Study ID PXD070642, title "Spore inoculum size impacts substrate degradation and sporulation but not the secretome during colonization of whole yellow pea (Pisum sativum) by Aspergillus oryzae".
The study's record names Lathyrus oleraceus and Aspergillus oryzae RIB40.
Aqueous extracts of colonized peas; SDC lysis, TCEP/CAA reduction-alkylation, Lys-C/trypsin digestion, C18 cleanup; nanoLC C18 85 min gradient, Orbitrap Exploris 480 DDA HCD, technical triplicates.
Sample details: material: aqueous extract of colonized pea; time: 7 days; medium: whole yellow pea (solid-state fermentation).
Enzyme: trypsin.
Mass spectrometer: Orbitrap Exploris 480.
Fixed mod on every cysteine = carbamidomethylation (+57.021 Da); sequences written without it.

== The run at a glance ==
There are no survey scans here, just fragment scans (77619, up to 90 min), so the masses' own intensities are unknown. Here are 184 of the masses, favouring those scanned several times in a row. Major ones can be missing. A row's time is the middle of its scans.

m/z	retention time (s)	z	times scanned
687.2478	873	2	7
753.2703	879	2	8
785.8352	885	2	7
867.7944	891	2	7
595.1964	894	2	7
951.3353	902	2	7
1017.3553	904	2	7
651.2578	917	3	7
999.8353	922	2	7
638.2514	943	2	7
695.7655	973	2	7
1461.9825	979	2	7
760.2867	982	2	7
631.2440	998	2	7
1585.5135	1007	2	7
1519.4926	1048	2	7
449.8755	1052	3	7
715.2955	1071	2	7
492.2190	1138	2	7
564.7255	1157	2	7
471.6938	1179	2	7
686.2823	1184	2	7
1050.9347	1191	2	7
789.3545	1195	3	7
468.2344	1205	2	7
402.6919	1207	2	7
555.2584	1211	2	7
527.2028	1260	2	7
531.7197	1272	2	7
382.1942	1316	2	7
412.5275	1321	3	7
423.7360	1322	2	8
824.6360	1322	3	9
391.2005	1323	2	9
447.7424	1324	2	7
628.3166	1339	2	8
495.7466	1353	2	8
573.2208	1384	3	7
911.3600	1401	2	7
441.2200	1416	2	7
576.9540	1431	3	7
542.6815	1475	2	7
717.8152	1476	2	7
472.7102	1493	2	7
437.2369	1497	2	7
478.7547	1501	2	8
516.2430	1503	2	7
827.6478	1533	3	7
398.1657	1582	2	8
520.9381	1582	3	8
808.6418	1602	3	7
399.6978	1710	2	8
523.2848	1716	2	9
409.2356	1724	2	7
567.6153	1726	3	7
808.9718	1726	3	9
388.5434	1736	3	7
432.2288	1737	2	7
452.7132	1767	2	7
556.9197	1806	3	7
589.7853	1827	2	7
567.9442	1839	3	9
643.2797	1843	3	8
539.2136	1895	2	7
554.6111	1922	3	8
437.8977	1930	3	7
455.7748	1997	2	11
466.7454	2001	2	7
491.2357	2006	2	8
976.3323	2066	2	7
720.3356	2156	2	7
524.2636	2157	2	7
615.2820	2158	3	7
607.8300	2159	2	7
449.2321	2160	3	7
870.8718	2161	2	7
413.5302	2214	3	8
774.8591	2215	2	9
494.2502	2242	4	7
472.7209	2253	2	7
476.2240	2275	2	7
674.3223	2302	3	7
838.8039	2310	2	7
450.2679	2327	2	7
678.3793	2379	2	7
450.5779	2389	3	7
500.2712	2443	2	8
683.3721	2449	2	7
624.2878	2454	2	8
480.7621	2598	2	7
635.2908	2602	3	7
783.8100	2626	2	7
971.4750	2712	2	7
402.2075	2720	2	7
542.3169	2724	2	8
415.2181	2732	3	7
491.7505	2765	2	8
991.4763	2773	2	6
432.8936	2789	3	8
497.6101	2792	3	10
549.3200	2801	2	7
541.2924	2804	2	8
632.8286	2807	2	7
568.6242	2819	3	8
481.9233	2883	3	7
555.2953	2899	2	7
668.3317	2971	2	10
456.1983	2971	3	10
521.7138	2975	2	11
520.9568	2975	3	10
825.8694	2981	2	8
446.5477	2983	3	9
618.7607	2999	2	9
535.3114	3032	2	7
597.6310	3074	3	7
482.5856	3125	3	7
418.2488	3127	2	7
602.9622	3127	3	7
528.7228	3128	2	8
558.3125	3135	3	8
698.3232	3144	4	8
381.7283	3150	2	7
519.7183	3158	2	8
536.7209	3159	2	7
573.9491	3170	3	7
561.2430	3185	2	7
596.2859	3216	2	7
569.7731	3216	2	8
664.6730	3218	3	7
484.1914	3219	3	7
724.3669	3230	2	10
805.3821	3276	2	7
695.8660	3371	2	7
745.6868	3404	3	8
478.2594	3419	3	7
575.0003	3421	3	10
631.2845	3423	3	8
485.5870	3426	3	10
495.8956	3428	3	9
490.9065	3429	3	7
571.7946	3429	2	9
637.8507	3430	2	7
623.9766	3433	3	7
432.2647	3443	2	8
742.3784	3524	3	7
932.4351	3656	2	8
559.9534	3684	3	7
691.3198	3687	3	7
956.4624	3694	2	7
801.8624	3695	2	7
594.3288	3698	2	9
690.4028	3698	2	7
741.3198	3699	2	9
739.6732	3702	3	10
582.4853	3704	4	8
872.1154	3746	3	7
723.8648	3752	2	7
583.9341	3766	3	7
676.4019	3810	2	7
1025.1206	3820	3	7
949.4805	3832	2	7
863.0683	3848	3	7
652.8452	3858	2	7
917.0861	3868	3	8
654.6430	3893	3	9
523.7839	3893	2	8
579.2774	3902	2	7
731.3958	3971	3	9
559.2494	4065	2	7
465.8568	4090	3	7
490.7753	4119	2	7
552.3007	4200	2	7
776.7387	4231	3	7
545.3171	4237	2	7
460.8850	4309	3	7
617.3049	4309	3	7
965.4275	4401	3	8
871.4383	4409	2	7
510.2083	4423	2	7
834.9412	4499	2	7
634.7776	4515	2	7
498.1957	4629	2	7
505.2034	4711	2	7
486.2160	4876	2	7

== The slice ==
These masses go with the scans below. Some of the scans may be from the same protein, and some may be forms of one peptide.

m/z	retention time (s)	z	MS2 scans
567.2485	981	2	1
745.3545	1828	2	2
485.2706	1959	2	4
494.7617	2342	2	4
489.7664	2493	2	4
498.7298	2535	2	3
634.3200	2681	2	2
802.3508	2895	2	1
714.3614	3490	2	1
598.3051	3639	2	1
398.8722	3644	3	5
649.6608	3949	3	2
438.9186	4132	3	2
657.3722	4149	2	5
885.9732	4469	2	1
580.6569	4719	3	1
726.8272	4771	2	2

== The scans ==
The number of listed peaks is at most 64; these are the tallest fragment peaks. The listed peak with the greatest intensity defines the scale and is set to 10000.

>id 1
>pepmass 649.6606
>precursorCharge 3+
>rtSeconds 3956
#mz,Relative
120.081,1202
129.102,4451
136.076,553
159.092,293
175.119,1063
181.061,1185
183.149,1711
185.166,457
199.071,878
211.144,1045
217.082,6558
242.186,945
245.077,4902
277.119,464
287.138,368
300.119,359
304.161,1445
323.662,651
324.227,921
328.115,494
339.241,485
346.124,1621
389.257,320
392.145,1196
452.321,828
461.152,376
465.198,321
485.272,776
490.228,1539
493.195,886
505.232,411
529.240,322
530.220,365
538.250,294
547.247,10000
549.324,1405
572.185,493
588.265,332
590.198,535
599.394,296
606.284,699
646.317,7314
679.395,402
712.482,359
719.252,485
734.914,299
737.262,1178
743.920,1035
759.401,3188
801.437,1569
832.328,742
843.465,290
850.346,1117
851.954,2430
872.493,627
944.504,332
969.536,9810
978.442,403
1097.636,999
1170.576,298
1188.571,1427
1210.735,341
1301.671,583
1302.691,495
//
Sequence: DETDEFLKPIIVGGEER
Confidence: near certain
Protein: 2,3-bisphosphoglycerate-independent phosphoglycerate mutase (AO090005001300, Q2UQD0)
Marked peaks:
m/z 175.119: y1
m/z 304.161: y2
m/z 490.228: y4
m/z 547.247: y5
m/z 646.317: y6
m/z 323.662: y6++
m/z 759.401: y7
m/z 872.493: y8
m/z 969.536: y9
m/z 485.272: y9++
m/z 1097.636: y10
m/z 549.324: y10++
m/z 679.395: y12++
m/z 743.920: y13++
m/z 801.437: y14++
m/z 851.954: y15++
m/z 245.077: b2
m/z 346.124: b3
m/z 461.152: b4
m/z 590.198: b5
m/z 737.262: b6
m/z 850.346: b7
m/z 978.442: b8
m/z 538.250: b9++
m/z 1188.571: b10
m/z 1301.671: b11
m/z 287.138: y2-NH3
m/z 529.240: y5-H2O
m/z 530.220: y5-NH3
m/z 734.914: y13-H2O++
m/z 328.115: b3-H2O
m/z 572.185: b5-H2O
m/z 719.252: b6-H2O
m/z 832.328: b7-H2O
m/z 1170.576: b10-H2O
m/z 217.082: a2
m/z 183.149: internal PI-CO
m/z 211.144: internal PI
m/z 242.186: internal LK
m/z 277.119: internal EF
m/z 324.227: internal PII
m/z 339.241: internal LKP
m/z 389.257: internal FLK
m/z 392.145: internal DEF
m/z 452.321: internal LKPI
m/z 493.195: internal TDEF
m/z 505.232: internal DEFL
m/z 120.081: imm. F

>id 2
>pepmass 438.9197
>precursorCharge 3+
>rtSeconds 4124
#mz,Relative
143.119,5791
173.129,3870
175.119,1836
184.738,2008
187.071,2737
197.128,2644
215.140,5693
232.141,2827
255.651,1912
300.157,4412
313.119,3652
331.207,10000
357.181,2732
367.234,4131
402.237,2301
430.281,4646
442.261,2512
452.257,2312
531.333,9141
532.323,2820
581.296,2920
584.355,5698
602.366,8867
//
Sequence: EIGIGEIATVVGR isolated at M+1
Confidence: near certain
Protein: 2,3-bisphosphoglycerate-independent phosphoglycerate mutase (AO090005001300, Q2UQD0)
Marked peaks:
m/z 175.119: y1
m/z 232.141: y2
m/z 331.207: y3
m/z 430.281: y4
m/z 531.333: y5
m/z 602.366: y6
m/z 300.157: b3
m/z 584.355: y6-H2O
m/z 442.261: y9-H2O++
m/z 452.257: b5-H2O
m/z 581.296: b6-H2O
m/z 215.140: a2
m/z 187.071: internal GE
m/z 357.181: internal GIGE

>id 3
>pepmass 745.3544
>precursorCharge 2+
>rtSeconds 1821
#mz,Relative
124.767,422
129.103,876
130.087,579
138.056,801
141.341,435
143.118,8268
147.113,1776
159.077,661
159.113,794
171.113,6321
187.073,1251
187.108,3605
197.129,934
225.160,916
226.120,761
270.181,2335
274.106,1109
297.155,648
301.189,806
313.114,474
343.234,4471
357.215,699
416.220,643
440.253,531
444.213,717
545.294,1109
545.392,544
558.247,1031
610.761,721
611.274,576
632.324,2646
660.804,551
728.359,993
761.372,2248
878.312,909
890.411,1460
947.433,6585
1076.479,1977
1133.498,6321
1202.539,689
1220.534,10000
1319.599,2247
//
Sequence: GIVSGEGEESSDPVK
Confidence: near certain
Protein: 2,3-bisphosphoglycerate-independent phosphoglycerate mutase (AO090005001300, Q2UQD0)
Marked peaks:
m/z 147.113: y1
m/z 343.234: y3
m/z 545.294: y5
m/z 632.324: y6
m/z 761.372: y7
m/z 890.411: y8
m/z 947.433: y9
m/z 1076.479: y10
m/z 1133.498: y11
m/z 1220.534: y12
m/z 1319.599: y13
m/z 171.113: b2
m/z 270.181: b3
m/z 357.215: b4
m/z 129.103: y1-H2O
m/z 130.087: y1-NH3
m/z 440.253: y4-H2O
m/z 558.247: y11-H2O++
m/z 143.118: a2
m/z 159.077: internal GE-CO
m/z 159.113: internal VS-CO
m/z 187.073: internal GE
m/z 187.108: internal VS
m/z 197.129: internal PV
m/z 274.106: internal SGE

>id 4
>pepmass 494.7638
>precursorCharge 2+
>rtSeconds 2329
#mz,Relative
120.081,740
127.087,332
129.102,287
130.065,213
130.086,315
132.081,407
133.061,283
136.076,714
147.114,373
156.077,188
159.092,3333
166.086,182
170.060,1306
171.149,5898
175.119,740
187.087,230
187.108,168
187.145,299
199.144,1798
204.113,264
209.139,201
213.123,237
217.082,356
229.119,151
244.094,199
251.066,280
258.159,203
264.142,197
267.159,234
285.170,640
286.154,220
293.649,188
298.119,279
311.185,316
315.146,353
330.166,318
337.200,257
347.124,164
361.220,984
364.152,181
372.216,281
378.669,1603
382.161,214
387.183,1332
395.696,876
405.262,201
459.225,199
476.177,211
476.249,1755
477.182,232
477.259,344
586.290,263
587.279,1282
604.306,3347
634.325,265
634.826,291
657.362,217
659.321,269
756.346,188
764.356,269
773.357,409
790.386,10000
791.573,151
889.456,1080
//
Sequence: VVWQDSVR
Confidence: near certain
Protein: 2,3-bisphosphoglycerate-independent phosphoglycerate mutase (AO090005001300, Q2UQD0)
Marked peaks:
m/z 175.119: y1
m/z 361.220: y3
m/z 476.249: y4
m/z 604.306: y5
m/z 790.386: y6
m/z 395.696: y6++
m/z 889.456: y7
m/z 199.144: b2
m/z 459.225: y4-NH3
m/z 586.290: y5-H2O
m/z 587.279: y5-NH3
m/z 293.649: y5-H2O++
m/z 773.357: y6-NH3
m/z 387.183: y6-NH3++
m/z 171.149: a2
m/z 187.108: internal SV
m/z 244.094: internal QD
m/z 258.159: internal VW-CO
m/z 286.154: internal VW
m/z 315.146: internal WQ
m/z 159.092: imm. W

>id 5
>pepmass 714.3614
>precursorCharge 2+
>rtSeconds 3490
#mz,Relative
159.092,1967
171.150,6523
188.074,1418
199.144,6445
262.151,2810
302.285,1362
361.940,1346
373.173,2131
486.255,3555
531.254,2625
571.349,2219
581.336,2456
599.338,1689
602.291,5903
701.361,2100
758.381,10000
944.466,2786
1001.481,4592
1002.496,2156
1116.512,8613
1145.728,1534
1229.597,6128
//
Sequence: VVIDGWGVAGPDSR
Confidence: very likely
Protein: 2,3-bisphosphoglycerate-independent phosphoglycerate mutase (AO090005001300, Q2UQD0)
Marked peaks:
m/z 262.151: y2
m/z 531.254: y5
m/z 602.291: y6
m/z 701.361: y7
m/z 758.381: y8
m/z 944.466: y9
m/z 1001.481: y10
m/z 1116.512: y11
m/z 1229.597: y12
m/z 199.144: b2
m/z 171.150: a2
m/z 159.092: imm. W

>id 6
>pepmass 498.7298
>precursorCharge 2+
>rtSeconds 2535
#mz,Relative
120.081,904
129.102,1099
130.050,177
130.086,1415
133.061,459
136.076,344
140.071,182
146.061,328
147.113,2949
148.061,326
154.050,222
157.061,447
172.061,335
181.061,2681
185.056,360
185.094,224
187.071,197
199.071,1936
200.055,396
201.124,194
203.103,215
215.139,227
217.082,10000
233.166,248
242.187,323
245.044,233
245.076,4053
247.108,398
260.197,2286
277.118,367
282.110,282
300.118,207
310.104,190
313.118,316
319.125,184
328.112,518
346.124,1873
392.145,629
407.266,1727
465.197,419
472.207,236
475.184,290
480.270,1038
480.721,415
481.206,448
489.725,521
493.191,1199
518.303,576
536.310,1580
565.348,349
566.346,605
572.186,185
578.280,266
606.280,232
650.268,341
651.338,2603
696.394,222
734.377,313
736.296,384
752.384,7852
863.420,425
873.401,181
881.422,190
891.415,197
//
Sequence: DETDEFLK
Confidence: near certain
Protein: 2,3-bisphosphoglycerate-independent phosphoglycerate mutase (AO090005001300, Q2UQD0)
Marked peaks:
m/z 147.113: y1
m/z 260.197: y2
m/z 407.266: y3
m/z 536.310: y4
m/z 651.338: y5
m/z 752.384: y6
m/z 881.422: y7
m/z 245.076: b2
m/z 346.124: b3
m/z 129.102: y1-H2O
m/z 130.086: y1-NH3
m/z 242.187: y2-H2O
m/z 518.303: y4-H2O
m/z 734.377: y6-H2O
m/z 863.420: y7-H2O
m/z 328.112: b3-H2O
m/z 572.186: b5-H2O
m/z 217.082: a2
m/z 489.725: precursor-H2O++
m/z 277.118: internal EF
m/z 392.145: internal DEF
m/z 493.191: internal TDEF
m/z 120.081: imm. F

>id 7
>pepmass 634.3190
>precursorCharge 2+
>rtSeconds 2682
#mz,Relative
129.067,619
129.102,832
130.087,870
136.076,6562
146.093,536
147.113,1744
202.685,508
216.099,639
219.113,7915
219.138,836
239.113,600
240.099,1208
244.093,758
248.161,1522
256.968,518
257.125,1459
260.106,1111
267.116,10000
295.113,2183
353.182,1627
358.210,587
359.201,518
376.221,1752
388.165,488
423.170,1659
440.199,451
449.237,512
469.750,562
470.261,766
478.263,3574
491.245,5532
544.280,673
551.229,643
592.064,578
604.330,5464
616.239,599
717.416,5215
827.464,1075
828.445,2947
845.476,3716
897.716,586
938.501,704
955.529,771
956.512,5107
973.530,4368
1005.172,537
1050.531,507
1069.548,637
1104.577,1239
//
Sequence: YMQQLLDQTK
Confidence: near certain
Protein: 2,3-bisphosphoglycerate-independent phosphoglycerate mutase (AO090005001300, Q2UQD0)
Marked peaks:
m/z 147.113: y1
m/z 248.161: y2
m/z 376.221: y3
m/z 491.245: y4
m/z 604.330: y5
m/z 717.416: y6
m/z 845.476: y7
m/z 973.530: y8
m/z 1104.577: y9
m/z 295.113: b2
m/z 423.170: b3
m/z 551.229: b4
m/z 129.102: y1-H2O
m/z 130.087: y1-NH3
m/z 358.210: y3-H2O
m/z 827.464: y7-H2O
m/z 828.445: y7-NH3
m/z 955.529: y8-H2O
m/z 956.512: y8-NH3
m/z 478.263: y8-H2O++
m/z 544.280: y9-NH3++
m/z 267.116: a2
m/z 216.099: internal DQ-CO
m/z 244.093: internal DQ
m/z 257.125: internal QQ
m/z 260.106: internal MQ
m/z 388.165: internal MQQ
m/z 470.261: internal QLLD
m/z 136.076: imm. Y

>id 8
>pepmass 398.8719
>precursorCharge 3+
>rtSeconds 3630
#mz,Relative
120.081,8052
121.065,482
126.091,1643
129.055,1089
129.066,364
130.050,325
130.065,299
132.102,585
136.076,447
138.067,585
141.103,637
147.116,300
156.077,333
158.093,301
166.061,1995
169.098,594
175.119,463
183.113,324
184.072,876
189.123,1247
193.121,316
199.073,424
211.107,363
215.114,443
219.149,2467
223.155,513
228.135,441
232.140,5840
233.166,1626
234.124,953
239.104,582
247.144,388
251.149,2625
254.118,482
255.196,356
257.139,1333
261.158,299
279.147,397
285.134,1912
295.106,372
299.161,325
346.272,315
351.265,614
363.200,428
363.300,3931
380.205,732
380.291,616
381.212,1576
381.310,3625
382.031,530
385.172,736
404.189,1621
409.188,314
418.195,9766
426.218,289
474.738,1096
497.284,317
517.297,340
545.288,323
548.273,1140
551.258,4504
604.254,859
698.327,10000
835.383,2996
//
Sequence: VFIHFFGDGR
Confidence: near certain
Protein: 2,3-bisphosphoglycerate-independent phosphoglycerate mutase (AO090005001300, Q2UQD0)
Marked peaks:
m/z 175.119: y1
m/z 232.140: y2
m/z 404.189: y4
m/z 551.258: y5
m/z 698.327: y6
m/z 835.383: y7
m/z 418.195: y7++
m/z 474.738: y8++
m/z 548.273: y9++
m/z 247.144: b2
m/z 497.284: b4
m/z 158.093: y1-NH3
m/z 215.114: y2-NH3
m/z 409.188: y7-H2O++
m/z 219.149: a2
m/z 223.155: internal IH-CO
m/z 233.166: internal FI-CO
m/z 251.149: internal IH
m/z 257.139: internal HF-CO
m/z 261.158: internal FI
m/z 285.134: internal HF
m/z 545.288: internal FIHF
m/z 120.081: imm. F

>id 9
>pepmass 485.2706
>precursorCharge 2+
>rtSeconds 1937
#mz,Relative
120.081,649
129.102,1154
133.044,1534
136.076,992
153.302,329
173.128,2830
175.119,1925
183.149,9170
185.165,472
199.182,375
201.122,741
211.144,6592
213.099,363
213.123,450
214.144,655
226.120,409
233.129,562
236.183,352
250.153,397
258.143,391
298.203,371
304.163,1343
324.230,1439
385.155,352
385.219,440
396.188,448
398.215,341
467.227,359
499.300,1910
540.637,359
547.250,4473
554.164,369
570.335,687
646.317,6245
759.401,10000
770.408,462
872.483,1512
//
Compared with scan 1, the neutral mass is about 977.43 Da lighter. The peaks in common include that scan's y1, y2, y5, y6, y7 and y8. Moved by the same mass: that scan's b10 to 211.144 (b2 here), b11 to 324.230 (b3 here).
Sequence: PIIVGGEER
Confidence: near certain
Protein: 2,3-bisphosphoglycerate-independent phosphoglycerate mutase (AO090005001300, Q2UQD0)
Marked peaks:
m/z 175.119: y1
m/z 304.163: y2
m/z 547.250: y5
m/z 646.317: y6
m/z 759.401: y7
m/z 872.483: y8
m/z 211.144: b2
m/z 324.230: b3
m/z 183.149: a2

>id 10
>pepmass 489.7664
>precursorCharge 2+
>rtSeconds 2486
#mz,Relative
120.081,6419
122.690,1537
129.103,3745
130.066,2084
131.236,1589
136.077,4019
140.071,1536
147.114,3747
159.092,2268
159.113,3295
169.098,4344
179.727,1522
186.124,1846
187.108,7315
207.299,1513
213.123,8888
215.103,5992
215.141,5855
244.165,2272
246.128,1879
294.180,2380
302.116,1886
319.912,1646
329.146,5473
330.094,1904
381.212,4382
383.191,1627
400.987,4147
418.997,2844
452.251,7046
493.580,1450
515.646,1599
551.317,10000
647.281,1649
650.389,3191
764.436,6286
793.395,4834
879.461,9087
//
Sequence: VDNVVASFK
Confidence: near certain
Protein: 2,3-bisphosphoglycerate-independent phosphoglycerate mutase (AO090005001300, Q2UQD0)
Marked peaks:
m/z 147.114: y1
m/z 294.180: y2
m/z 381.212: y3
m/z 452.251: y4
m/z 551.317: y5
m/z 650.389: y6
m/z 764.436: y7
m/z 879.461: y8
m/z 215.103: b2
m/z 329.146: b3
m/z 129.103: y1-H2O
m/z 187.108: a2
m/z 120.081: imm. F

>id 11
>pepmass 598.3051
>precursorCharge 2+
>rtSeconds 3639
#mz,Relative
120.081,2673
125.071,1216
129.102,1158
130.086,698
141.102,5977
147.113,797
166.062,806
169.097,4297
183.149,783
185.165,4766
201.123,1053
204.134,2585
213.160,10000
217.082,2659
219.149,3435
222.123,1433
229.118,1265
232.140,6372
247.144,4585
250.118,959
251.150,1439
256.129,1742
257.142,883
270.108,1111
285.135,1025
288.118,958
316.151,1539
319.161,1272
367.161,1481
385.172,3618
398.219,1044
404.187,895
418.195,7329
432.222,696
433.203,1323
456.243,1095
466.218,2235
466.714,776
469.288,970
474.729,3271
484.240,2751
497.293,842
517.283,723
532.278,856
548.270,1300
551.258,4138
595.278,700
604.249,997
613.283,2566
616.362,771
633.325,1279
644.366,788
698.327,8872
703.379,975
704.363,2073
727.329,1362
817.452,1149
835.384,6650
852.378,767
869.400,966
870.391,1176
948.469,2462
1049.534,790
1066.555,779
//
Sequence: VFIHFFGDGR isolated at M+1
Confidence: near certain
Protein: 2,3-bisphosphoglycerate-independent phosphoglycerate mutase (AO090005001300, Q2UQD0)
Marked peaks:
m/z 232.140: y2
m/z 404.187: y4
m/z 551.258: y5
m/z 698.327: y6
m/z 835.384: y7
m/z 418.195: y7++
m/z 948.469: y8
m/z 548.270: y9++
m/z 247.144: b2
m/z 497.293: b4
m/z 219.149: a2
m/z 469.288: a4
m/z 251.150: internal IH
m/z 257.142: internal HF-CO
m/z 285.135: internal HF
m/z 398.219: internal FIH
m/z 120.081: imm. F

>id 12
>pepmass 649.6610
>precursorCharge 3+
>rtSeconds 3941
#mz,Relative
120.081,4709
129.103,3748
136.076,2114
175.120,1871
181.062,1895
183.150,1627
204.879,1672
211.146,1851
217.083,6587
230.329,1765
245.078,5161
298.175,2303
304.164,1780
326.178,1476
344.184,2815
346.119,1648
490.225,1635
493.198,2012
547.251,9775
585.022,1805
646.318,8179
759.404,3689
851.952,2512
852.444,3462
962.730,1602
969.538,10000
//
Same precursor as scan 1 and at about the same time. Recurring here: that scan's y1, y2, y4, y5, y6, y7, y9 and y15++.
Sequence: DETDEFLKPIIVGGEER
Confidence: near certain
Protein: 2,3-bisphosphoglycerate-independent phosphoglycerate mutase (AO090005001300, Q2UQD0)
Marked peaks:
m/z 175.120: y1
m/z 304.164: y2
m/z 490.225: y4
m/z 547.251: y5
m/z 646.318: y6
m/z 759.404: y7
m/z 969.538: y9
m/z 851.952: y15++
m/z 245.078: b2
m/z 346.119: b3
m/z 217.083: a2
m/z 183.150: internal PI-CO
m/z 211.146: internal PI
m/z 493.198: internal TDEF
m/z 120.081: imm. F

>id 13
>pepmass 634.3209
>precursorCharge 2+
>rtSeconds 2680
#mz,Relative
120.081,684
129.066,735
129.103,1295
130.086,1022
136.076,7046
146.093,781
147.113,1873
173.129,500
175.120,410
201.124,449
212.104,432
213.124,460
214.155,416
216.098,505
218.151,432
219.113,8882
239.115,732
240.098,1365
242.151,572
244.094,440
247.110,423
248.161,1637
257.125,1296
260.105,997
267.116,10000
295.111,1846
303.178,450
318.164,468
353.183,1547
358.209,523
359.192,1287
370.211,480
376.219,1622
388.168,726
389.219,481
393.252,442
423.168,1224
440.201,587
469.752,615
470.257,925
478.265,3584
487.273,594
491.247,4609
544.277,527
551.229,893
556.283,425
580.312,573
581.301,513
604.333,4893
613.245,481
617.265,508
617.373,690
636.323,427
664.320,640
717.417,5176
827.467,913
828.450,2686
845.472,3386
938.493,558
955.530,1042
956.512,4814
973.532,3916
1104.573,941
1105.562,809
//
The same precursor as scan 7 and at about the same time. Recurring here: scan 7's y2, y3, y4, y5, y6, y7, y8 and y9.
Sequence: YMQQLLDQTK
Confidence: near certain
Protein: 2,3-bisphosphoglycerate-independent phosphoglycerate mutase (AO090005001300, Q2UQD0)
Marked peaks:
m/z 147.113: y1
m/z 248.161: y2
m/z 376.219: y3
m/z 491.247: y4
m/z 604.333: y5
m/z 717.417: y6
m/z 845.472: y7
m/z 973.532: y8
m/z 487.273: y8++
m/z 1104.573: y9
m/z 295.111: b2
m/z 423.168: b3
m/z 551.229: b4
m/z 664.320: b5
m/z 129.103: y1-H2O
m/z 130.086: y1-NH3
m/z 358.209: y3-H2O
m/z 359.192: y3-NH3
m/z 827.467: y7-H2O
m/z 828.450: y7-NH3
m/z 955.530: y8-H2O
m/z 956.512: y8-NH3
m/z 478.265: y8-H2O++
m/z 544.277: y9-NH3++
m/z 267.116: a2
m/z 636.323: a5
m/z 214.155: internal QL-CO
m/z 216.098: internal DQ-CO
m/z 242.151: internal QL
m/z 244.094: internal DQ
m/z 257.125: internal QQ
m/z 260.105: internal MQ
m/z 370.211: internal QQL
m/z 388.168: internal MQQ
m/z 136.076: imm. Y

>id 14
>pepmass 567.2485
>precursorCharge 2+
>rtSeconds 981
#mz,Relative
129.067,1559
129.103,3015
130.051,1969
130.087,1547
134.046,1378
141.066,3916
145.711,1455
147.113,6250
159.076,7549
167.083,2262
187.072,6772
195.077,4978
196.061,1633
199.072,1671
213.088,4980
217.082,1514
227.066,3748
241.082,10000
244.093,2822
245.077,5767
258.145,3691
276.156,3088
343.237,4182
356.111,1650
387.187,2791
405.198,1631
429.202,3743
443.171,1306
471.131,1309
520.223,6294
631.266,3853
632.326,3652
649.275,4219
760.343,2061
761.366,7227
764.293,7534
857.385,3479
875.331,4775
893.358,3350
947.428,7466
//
Relative to scan 3, this peptide measures about 356.21 Da lighter. The peaks in common include that scan's y1, y3, y6, y7 and y9.
Sequence: GEGEESSDPVK
Confidence: near certain
Protein: 2,3-bisphosphoglycerate-independent phosphoglycerate mutase (AO090005001300, Q2UQD0)
Marked peaks:
m/z 147.113: y1
m/z 343.237: y3
m/z 632.326: y6
m/z 761.366: y7
m/z 947.428: y9
m/z 187.072: b2
m/z 244.093: b3
m/z 129.103: y1-H2O
m/z 130.087: y1-NH3
m/z 159.076: a2

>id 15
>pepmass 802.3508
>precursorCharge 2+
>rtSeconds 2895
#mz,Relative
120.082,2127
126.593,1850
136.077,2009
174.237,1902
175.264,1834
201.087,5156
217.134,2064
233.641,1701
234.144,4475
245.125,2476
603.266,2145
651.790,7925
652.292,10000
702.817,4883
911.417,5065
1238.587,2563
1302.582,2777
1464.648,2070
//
Sequence: AETPFM[Oxidation]SGFAEADSK
Confidence: very likely
Protein: 2,3-bisphosphoglycerate-independent phosphoglycerate mutase (AO090005001300, Q2UQD0)
Marked peaks:
m/z 234.144: y2
m/z 911.417: y9
m/z 603.266: y11++
m/z 1302.582: y12
m/z 651.790: y12++
m/z 201.087: b2
m/z 120.082: imm. F
m/z 652.292: y12++ isotope

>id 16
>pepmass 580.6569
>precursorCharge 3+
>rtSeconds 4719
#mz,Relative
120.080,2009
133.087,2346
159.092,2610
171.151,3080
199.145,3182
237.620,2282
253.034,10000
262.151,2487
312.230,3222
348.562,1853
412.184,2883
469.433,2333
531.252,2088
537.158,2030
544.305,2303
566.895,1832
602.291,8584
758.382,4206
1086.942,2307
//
Sequence: VVLVVIDGWGVAGPDSR isolated at M+1
Confidence: very likely
Protein: 2,3-bisphosphoglycerate-independent phosphoglycerate mutase (AO090005001300, Q2UQD0)
Marked peaks:
m/z 262.151: y2
m/z 237.620: y4++
m/z 531.252: y5
m/z 602.291: y6
m/z 758.382: y8
m/z 199.145: b2
m/z 312.230: b3
m/z 171.151: a2
m/z 159.092: imm. W

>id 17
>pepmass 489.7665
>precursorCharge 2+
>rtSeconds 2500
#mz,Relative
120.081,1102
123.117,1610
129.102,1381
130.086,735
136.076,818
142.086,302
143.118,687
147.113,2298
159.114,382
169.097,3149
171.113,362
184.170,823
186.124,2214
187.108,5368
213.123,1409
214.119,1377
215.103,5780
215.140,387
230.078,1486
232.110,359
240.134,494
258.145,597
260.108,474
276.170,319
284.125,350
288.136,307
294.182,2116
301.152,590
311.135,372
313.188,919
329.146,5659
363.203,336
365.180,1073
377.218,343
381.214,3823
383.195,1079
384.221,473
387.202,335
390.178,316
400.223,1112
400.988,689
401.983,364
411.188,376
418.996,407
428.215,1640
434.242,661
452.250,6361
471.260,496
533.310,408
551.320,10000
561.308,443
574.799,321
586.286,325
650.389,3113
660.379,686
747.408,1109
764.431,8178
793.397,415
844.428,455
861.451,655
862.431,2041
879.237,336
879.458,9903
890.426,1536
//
Same precursor as scan 10 and at about the same time. The peaks in common include that scan's y1, y2, y3, y4, y5, y6, y7 and y8.
Sequence: VDNVVASFK
Confidence: near certain
Protein: 2,3-bisphosphoglycerate-independent phosphoglycerate mutase (AO090005001300, Q2UQD0)
Marked peaks:
m/z 147.113: y1
m/z 294.182: y2
m/z 381.214: y3
m/z 452.250: y4
m/z 551.320: y5
m/z 650.389: y6
m/z 764.431: y7
m/z 879.458: y8
m/z 215.103: b2
m/z 329.146: b3
m/z 428.215: b4
m/z 129.102: y1-H2O
m/z 130.086: y1-NH3
m/z 276.170: y2-H2O
m/z 363.203: y3-H2O
m/z 434.242: y4-H2O
m/z 533.310: y5-H2O
m/z 747.408: y7-NH3
m/z 861.451: y8-H2O
m/z 862.431: y8-NH3
m/z 311.135: b3-H2O
m/z 411.188: b4-NH3
m/z 187.108: a2
m/z 301.152: a3
m/z 400.223: a4
m/z 143.118: internal VA-CO
m/z 171.113: internal VA
m/z 186.124: internal NV-CO
m/z 214.119: internal NV
m/z 230.078: internal DN
m/z 240.134: internal VAS-H2O
m/z 258.145: internal VAS
m/z 313.188: internal NVV
m/z 384.221: internal NVVA
m/z 120.081: imm. F

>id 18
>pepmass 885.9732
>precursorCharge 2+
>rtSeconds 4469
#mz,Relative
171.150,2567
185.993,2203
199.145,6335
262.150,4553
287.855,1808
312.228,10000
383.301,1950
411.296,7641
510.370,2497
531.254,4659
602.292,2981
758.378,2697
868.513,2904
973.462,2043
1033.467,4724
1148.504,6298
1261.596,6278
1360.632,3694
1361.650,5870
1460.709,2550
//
Against scan 5, this peptide measures about 343.22 Da heavier. Shared peaks include that scan's b2, y2, y5, y6 and y8.
Sequence: VVLVVIDGW[Dioxidation]GVAGPDSR
Confidence: very likely
Protein: 2,3-bisphosphoglycerate-independent phosphoglycerate mutase (AO090005001300, Q2UQD0)
Marked peaks:
m/z 262.150: y2
m/z 531.254: y5
m/z 602.292: y6
m/z 758.378: y8
m/z 1033.467: y10
m/z 1148.504: y11
m/z 1261.596: y12
m/z 1360.632: y13
m/z 199.145: b2
m/z 312.228: b3
m/z 411.296: b4
m/z 510.370: b5
m/z 171.150: a2
m/z 383.301: a4

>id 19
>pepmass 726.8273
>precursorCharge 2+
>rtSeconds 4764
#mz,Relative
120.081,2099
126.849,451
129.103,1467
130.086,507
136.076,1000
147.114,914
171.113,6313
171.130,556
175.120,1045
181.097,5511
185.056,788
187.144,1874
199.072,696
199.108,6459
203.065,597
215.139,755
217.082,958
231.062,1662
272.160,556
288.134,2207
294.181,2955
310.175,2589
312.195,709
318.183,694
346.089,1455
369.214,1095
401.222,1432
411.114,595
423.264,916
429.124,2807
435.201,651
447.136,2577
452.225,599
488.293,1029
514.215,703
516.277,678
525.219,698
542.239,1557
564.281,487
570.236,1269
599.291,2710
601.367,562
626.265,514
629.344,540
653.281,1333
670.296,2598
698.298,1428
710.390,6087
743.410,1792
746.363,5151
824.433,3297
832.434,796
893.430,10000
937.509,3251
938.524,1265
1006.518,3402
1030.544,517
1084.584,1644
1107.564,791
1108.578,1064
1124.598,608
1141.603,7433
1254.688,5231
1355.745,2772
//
Sequence: DDDTLFFFNYR
Confidence: near certain
Protein: 2,3-bisphosphoglycerate-independent phosphoglycerate mutase (AO090005001300, Q2UQD0)
Marked peaks:
m/z 175.120: y1
m/z 452.225: y3
m/z 599.291: y4
m/z 746.363: y5
m/z 893.430: y6
m/z 1006.518: y7
m/z 1107.564: y8
m/z 231.062: b2
m/z 346.089: b3
m/z 447.136: b4
m/z 435.201: y3-NH3
m/z 429.124: b4-H2O
m/z 203.065: a2
m/z 120.081: imm. F
m/z 136.076: imm. Y

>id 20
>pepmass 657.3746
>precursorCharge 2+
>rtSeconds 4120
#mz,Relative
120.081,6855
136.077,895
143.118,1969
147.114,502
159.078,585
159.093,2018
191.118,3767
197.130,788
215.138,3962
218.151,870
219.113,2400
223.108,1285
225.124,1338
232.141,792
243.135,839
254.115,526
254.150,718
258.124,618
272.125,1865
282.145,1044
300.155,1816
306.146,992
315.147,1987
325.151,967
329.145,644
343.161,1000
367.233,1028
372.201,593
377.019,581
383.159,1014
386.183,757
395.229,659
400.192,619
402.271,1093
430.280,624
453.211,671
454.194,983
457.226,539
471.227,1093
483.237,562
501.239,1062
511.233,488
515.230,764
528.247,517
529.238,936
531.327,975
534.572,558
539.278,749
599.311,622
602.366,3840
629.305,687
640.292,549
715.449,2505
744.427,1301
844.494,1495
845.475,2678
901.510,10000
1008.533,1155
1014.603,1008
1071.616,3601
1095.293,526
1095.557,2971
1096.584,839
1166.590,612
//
Sequence: EIGIGEIATVVGR
Confidence: near certain
Protein: 2,3-bisphosphoglycerate-independent phosphoglycerate mutase (AO090005001300, Q2UQD0)
Marked peaks:
m/z 232.141: y2
m/z 430.280: y4
m/z 531.327: y5
m/z 602.366: y6
m/z 715.449: y7
m/z 844.494: y8
m/z 901.510: y9
m/z 1014.603: y10
m/z 1071.616: y11
m/z 243.135: b2
m/z 300.155: b3
m/z 599.311: b6
m/z 225.124: b2-H2O
m/z 282.145: b3-H2O
m/z 395.229: b4-H2O
m/z 215.138: a2
Probable second peptide in the scan: FASYTNDIALAK (2+, m/z 657.34): y1 147.114, y2 218.151, b2 219.113, b3 306.146, y4 402.271, y7 744.427, y8 845.475

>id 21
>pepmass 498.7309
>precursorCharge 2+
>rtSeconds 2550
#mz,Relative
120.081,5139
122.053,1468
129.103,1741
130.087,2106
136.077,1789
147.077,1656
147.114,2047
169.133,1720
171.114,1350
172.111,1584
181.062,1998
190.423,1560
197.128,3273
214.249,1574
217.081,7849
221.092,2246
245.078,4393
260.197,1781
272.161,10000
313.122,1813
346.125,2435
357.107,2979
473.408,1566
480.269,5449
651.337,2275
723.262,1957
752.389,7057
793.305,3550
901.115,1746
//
Same precursor as scan 6 and at about the same time. Recurring here: scan 6's b2, b3, y1, y2, y5 and y6.
Sequence: DETDEFLK
Confidence: near certain
Protein: 2,3-bisphosphoglycerate-independent phosphoglycerate mutase (AO090005001300, Q2UQD0)
Marked peaks:
m/z 147.114: y1
m/z 260.197: y2
m/z 651.337: y5
m/z 752.389: y6
m/z 245.078: b2
m/z 346.125: b3
m/z 129.103: y1-H2O
m/z 130.087: y1-NH3
m/z 217.081: a2
m/z 120.081: imm. F

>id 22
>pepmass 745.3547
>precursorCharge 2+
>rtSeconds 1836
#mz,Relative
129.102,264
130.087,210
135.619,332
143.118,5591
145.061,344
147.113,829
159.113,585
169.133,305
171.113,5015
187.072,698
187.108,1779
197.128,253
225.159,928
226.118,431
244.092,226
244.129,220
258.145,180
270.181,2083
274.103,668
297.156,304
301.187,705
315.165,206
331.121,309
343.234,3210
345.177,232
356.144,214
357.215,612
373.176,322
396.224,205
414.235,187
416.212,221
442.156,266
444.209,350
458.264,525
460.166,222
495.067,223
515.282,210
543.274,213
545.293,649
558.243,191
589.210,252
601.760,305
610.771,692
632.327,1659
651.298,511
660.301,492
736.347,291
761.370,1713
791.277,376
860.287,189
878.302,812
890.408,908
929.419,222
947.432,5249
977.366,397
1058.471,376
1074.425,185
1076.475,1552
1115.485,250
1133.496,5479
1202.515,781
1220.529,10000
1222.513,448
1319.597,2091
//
Same precursor as scan 3 and at about the same time. Shared peaks include scan 3's y6, y7, y8, y9, y10, y11, y12 and y13.
Sequence: GIVSGEGEESSDPVK
Confidence: near certain
Protein: 2,3-bisphosphoglycerate-independent phosphoglycerate mutase (AO090005001300, Q2UQD0)
Marked peaks:
m/z 147.113: y1
m/z 343.234: y3
m/z 458.264: y4
m/z 545.293: y5
m/z 632.327: y6
m/z 761.370: y7
m/z 890.408: y8
m/z 947.432: y9
m/z 1076.475: y10
m/z 1133.496: y11
m/z 1220.529: y12
m/z 610.771: y12++
m/z 1319.597: y13
m/z 660.301: y13++
m/z 171.113: b2
m/z 270.181: b3
m/z 357.215: b4
m/z 414.235: b5
m/z 543.274: b6
m/z 129.102: y1-H2O
m/z 130.087: y1-NH3
m/z 929.419: y9-H2O
m/z 1058.471: y10-H2O
m/z 1115.485: y11-H2O
m/z 558.243: y11-H2O++
m/z 1202.515: y12-H2O
m/z 601.760: y12-H2O++
m/z 651.298: y13-H2O++
m/z 396.224: b5-H2O
m/z 143.118: a2
m/z 515.282: a6
m/z 736.347: precursor-H2O++
m/z 145.061: internal SG
m/z 159.113: internal VS-CO
m/z 169.133: internal PV-CO
m/z 187.072: internal GE
m/z 187.108: internal VS
m/z 197.128: internal PV
m/z 226.118: internal VSG-H2O
m/z 244.092: internal GEG
m/z 244.129: internal VSG
m/z 274.103: internal SGE

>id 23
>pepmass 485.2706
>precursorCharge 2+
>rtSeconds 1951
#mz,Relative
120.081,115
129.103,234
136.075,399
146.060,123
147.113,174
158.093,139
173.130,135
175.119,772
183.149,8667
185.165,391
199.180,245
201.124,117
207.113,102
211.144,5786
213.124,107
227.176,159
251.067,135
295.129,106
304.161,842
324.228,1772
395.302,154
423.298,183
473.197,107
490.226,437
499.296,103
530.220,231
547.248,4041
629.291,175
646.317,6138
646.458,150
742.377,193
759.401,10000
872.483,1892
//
The same precursor as scan 9 and at about the same time. The peaks in common include that scan's b2, b3, y1, y2, y5, y6, y7 and y8.
Sequence: PIIVGGEER
Confidence: near certain
Protein: 2,3-bisphosphoglycerate-independent phosphoglycerate mutase (AO090005001300, Q2UQD0)
Marked peaks:
m/z 175.119: y1
m/z 304.161: y2
m/z 490.226: y4
m/z 547.248: y5
m/z 646.317: y6
m/z 759.401: y7
m/z 872.483: y8
m/z 211.144: b2
m/z 324.228: b3
m/z 423.298: b4
m/z 158.093: y1-NH3
m/z 473.197: y4-NH3
m/z 530.220: y5-NH3
m/z 629.291: y6-NH3
m/z 742.377: y7-NH3
m/z 183.149: a2
m/z 395.302: a4
m/z 199.180: internal II-CO
m/z 227.176: internal II

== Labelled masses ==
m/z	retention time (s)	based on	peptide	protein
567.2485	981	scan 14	GEGEESSDPVK	2,3-bisphosphoglycerate-independent phosphoglycerate mutase (Q2UQD0)
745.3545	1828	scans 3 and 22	GIVSGEGEESSDPVK	2,3-bisphosphoglycerate-independent phosphoglycerate mutase (Q2UQD0)
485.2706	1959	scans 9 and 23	PIIVGGEER	2,3-bisphosphoglycerate-independent phosphoglycerate mutase (Q2UQD0)
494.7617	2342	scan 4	VVWQDSVR	2,3-bisphosphoglycerate-independent phosphoglycerate mutase (Q2UQD0)
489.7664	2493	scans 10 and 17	VDNVVASFK	2,3-bisphosphoglycerate-independent phosphoglycerate mutase (Q2UQD0)
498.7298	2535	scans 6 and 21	DETDEFLK	2,3-bisphosphoglycerate-independent phosphoglycerate mutase (Q2UQD0)
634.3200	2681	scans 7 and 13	YMQQLLDQTK	2,3-bisphosphoglycerate-independent phosphoglycerate mutase (Q2UQD0)
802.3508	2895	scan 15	AETPFM[Oxidation]SGFAEADSK	2,3-bisphosphoglycerate-independent phosphoglycerate mutase (Q2UQD0)
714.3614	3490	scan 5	VVIDGWGVAGPDSR	2,3-bisphosphoglycerate-independent phosphoglycerate mutase (Q2UQD0)
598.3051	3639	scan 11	VFIHFFGDGR isolated at M+1	2,3-bisphosphoglycerate-independent phosphoglycerate mutase (Q2UQD0)
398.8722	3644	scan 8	VFIHFFGDGR	2,3-bisphosphoglycerate-independent phosphoglycerate mutase (Q2UQD0)
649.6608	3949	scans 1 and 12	DETDEFLKPIIVGGEER	2,3-bisphosphoglycerate-independent phosphoglycerate mutase (Q2UQD0)
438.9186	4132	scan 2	EIGIGEIATVVGR isolated at M+1	2,3-bisphosphoglycerate-independent phosphoglycerate mutase (Q2UQD0)
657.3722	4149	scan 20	EIGIGEIATVVGR	2,3-bisphosphoglycerate-independent phosphoglycerate mutase (Q2UQD0)
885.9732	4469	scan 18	VVLVVIDGW[Dioxidation]GVAGPDSR	2,3-bisphosphoglycerate-independent phosphoglycerate mutase (Q2UQD0)
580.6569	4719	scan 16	VVLVVIDGWGVAGPDSR isolated at M+1	2,3-bisphosphoglycerate-independent phosphoglycerate mutase (Q2UQD0)
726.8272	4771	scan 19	DDDTLFFFNYR	2,3-bisphosphoglycerate-independent phosphoglycerate mutase (Q2UQD0)

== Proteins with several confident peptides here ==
- Scans 1, 2, 3, 4, 5, 6, 7, 8, 9, 10, 11, 12, 13, 14, 15, 16, 17, 18, 19, 20, 21, 22 and 23: 14 peptides of 2,3-bisphosphoglycerate-independent phosphoglycerate mutase (AO090005001300, Q2UQD0). These scans cover residues 8-24, 33-47, 84-91, 104-112, 154-163, 173-195, 214-228, 237-253 and 257-267 of its 520 residues.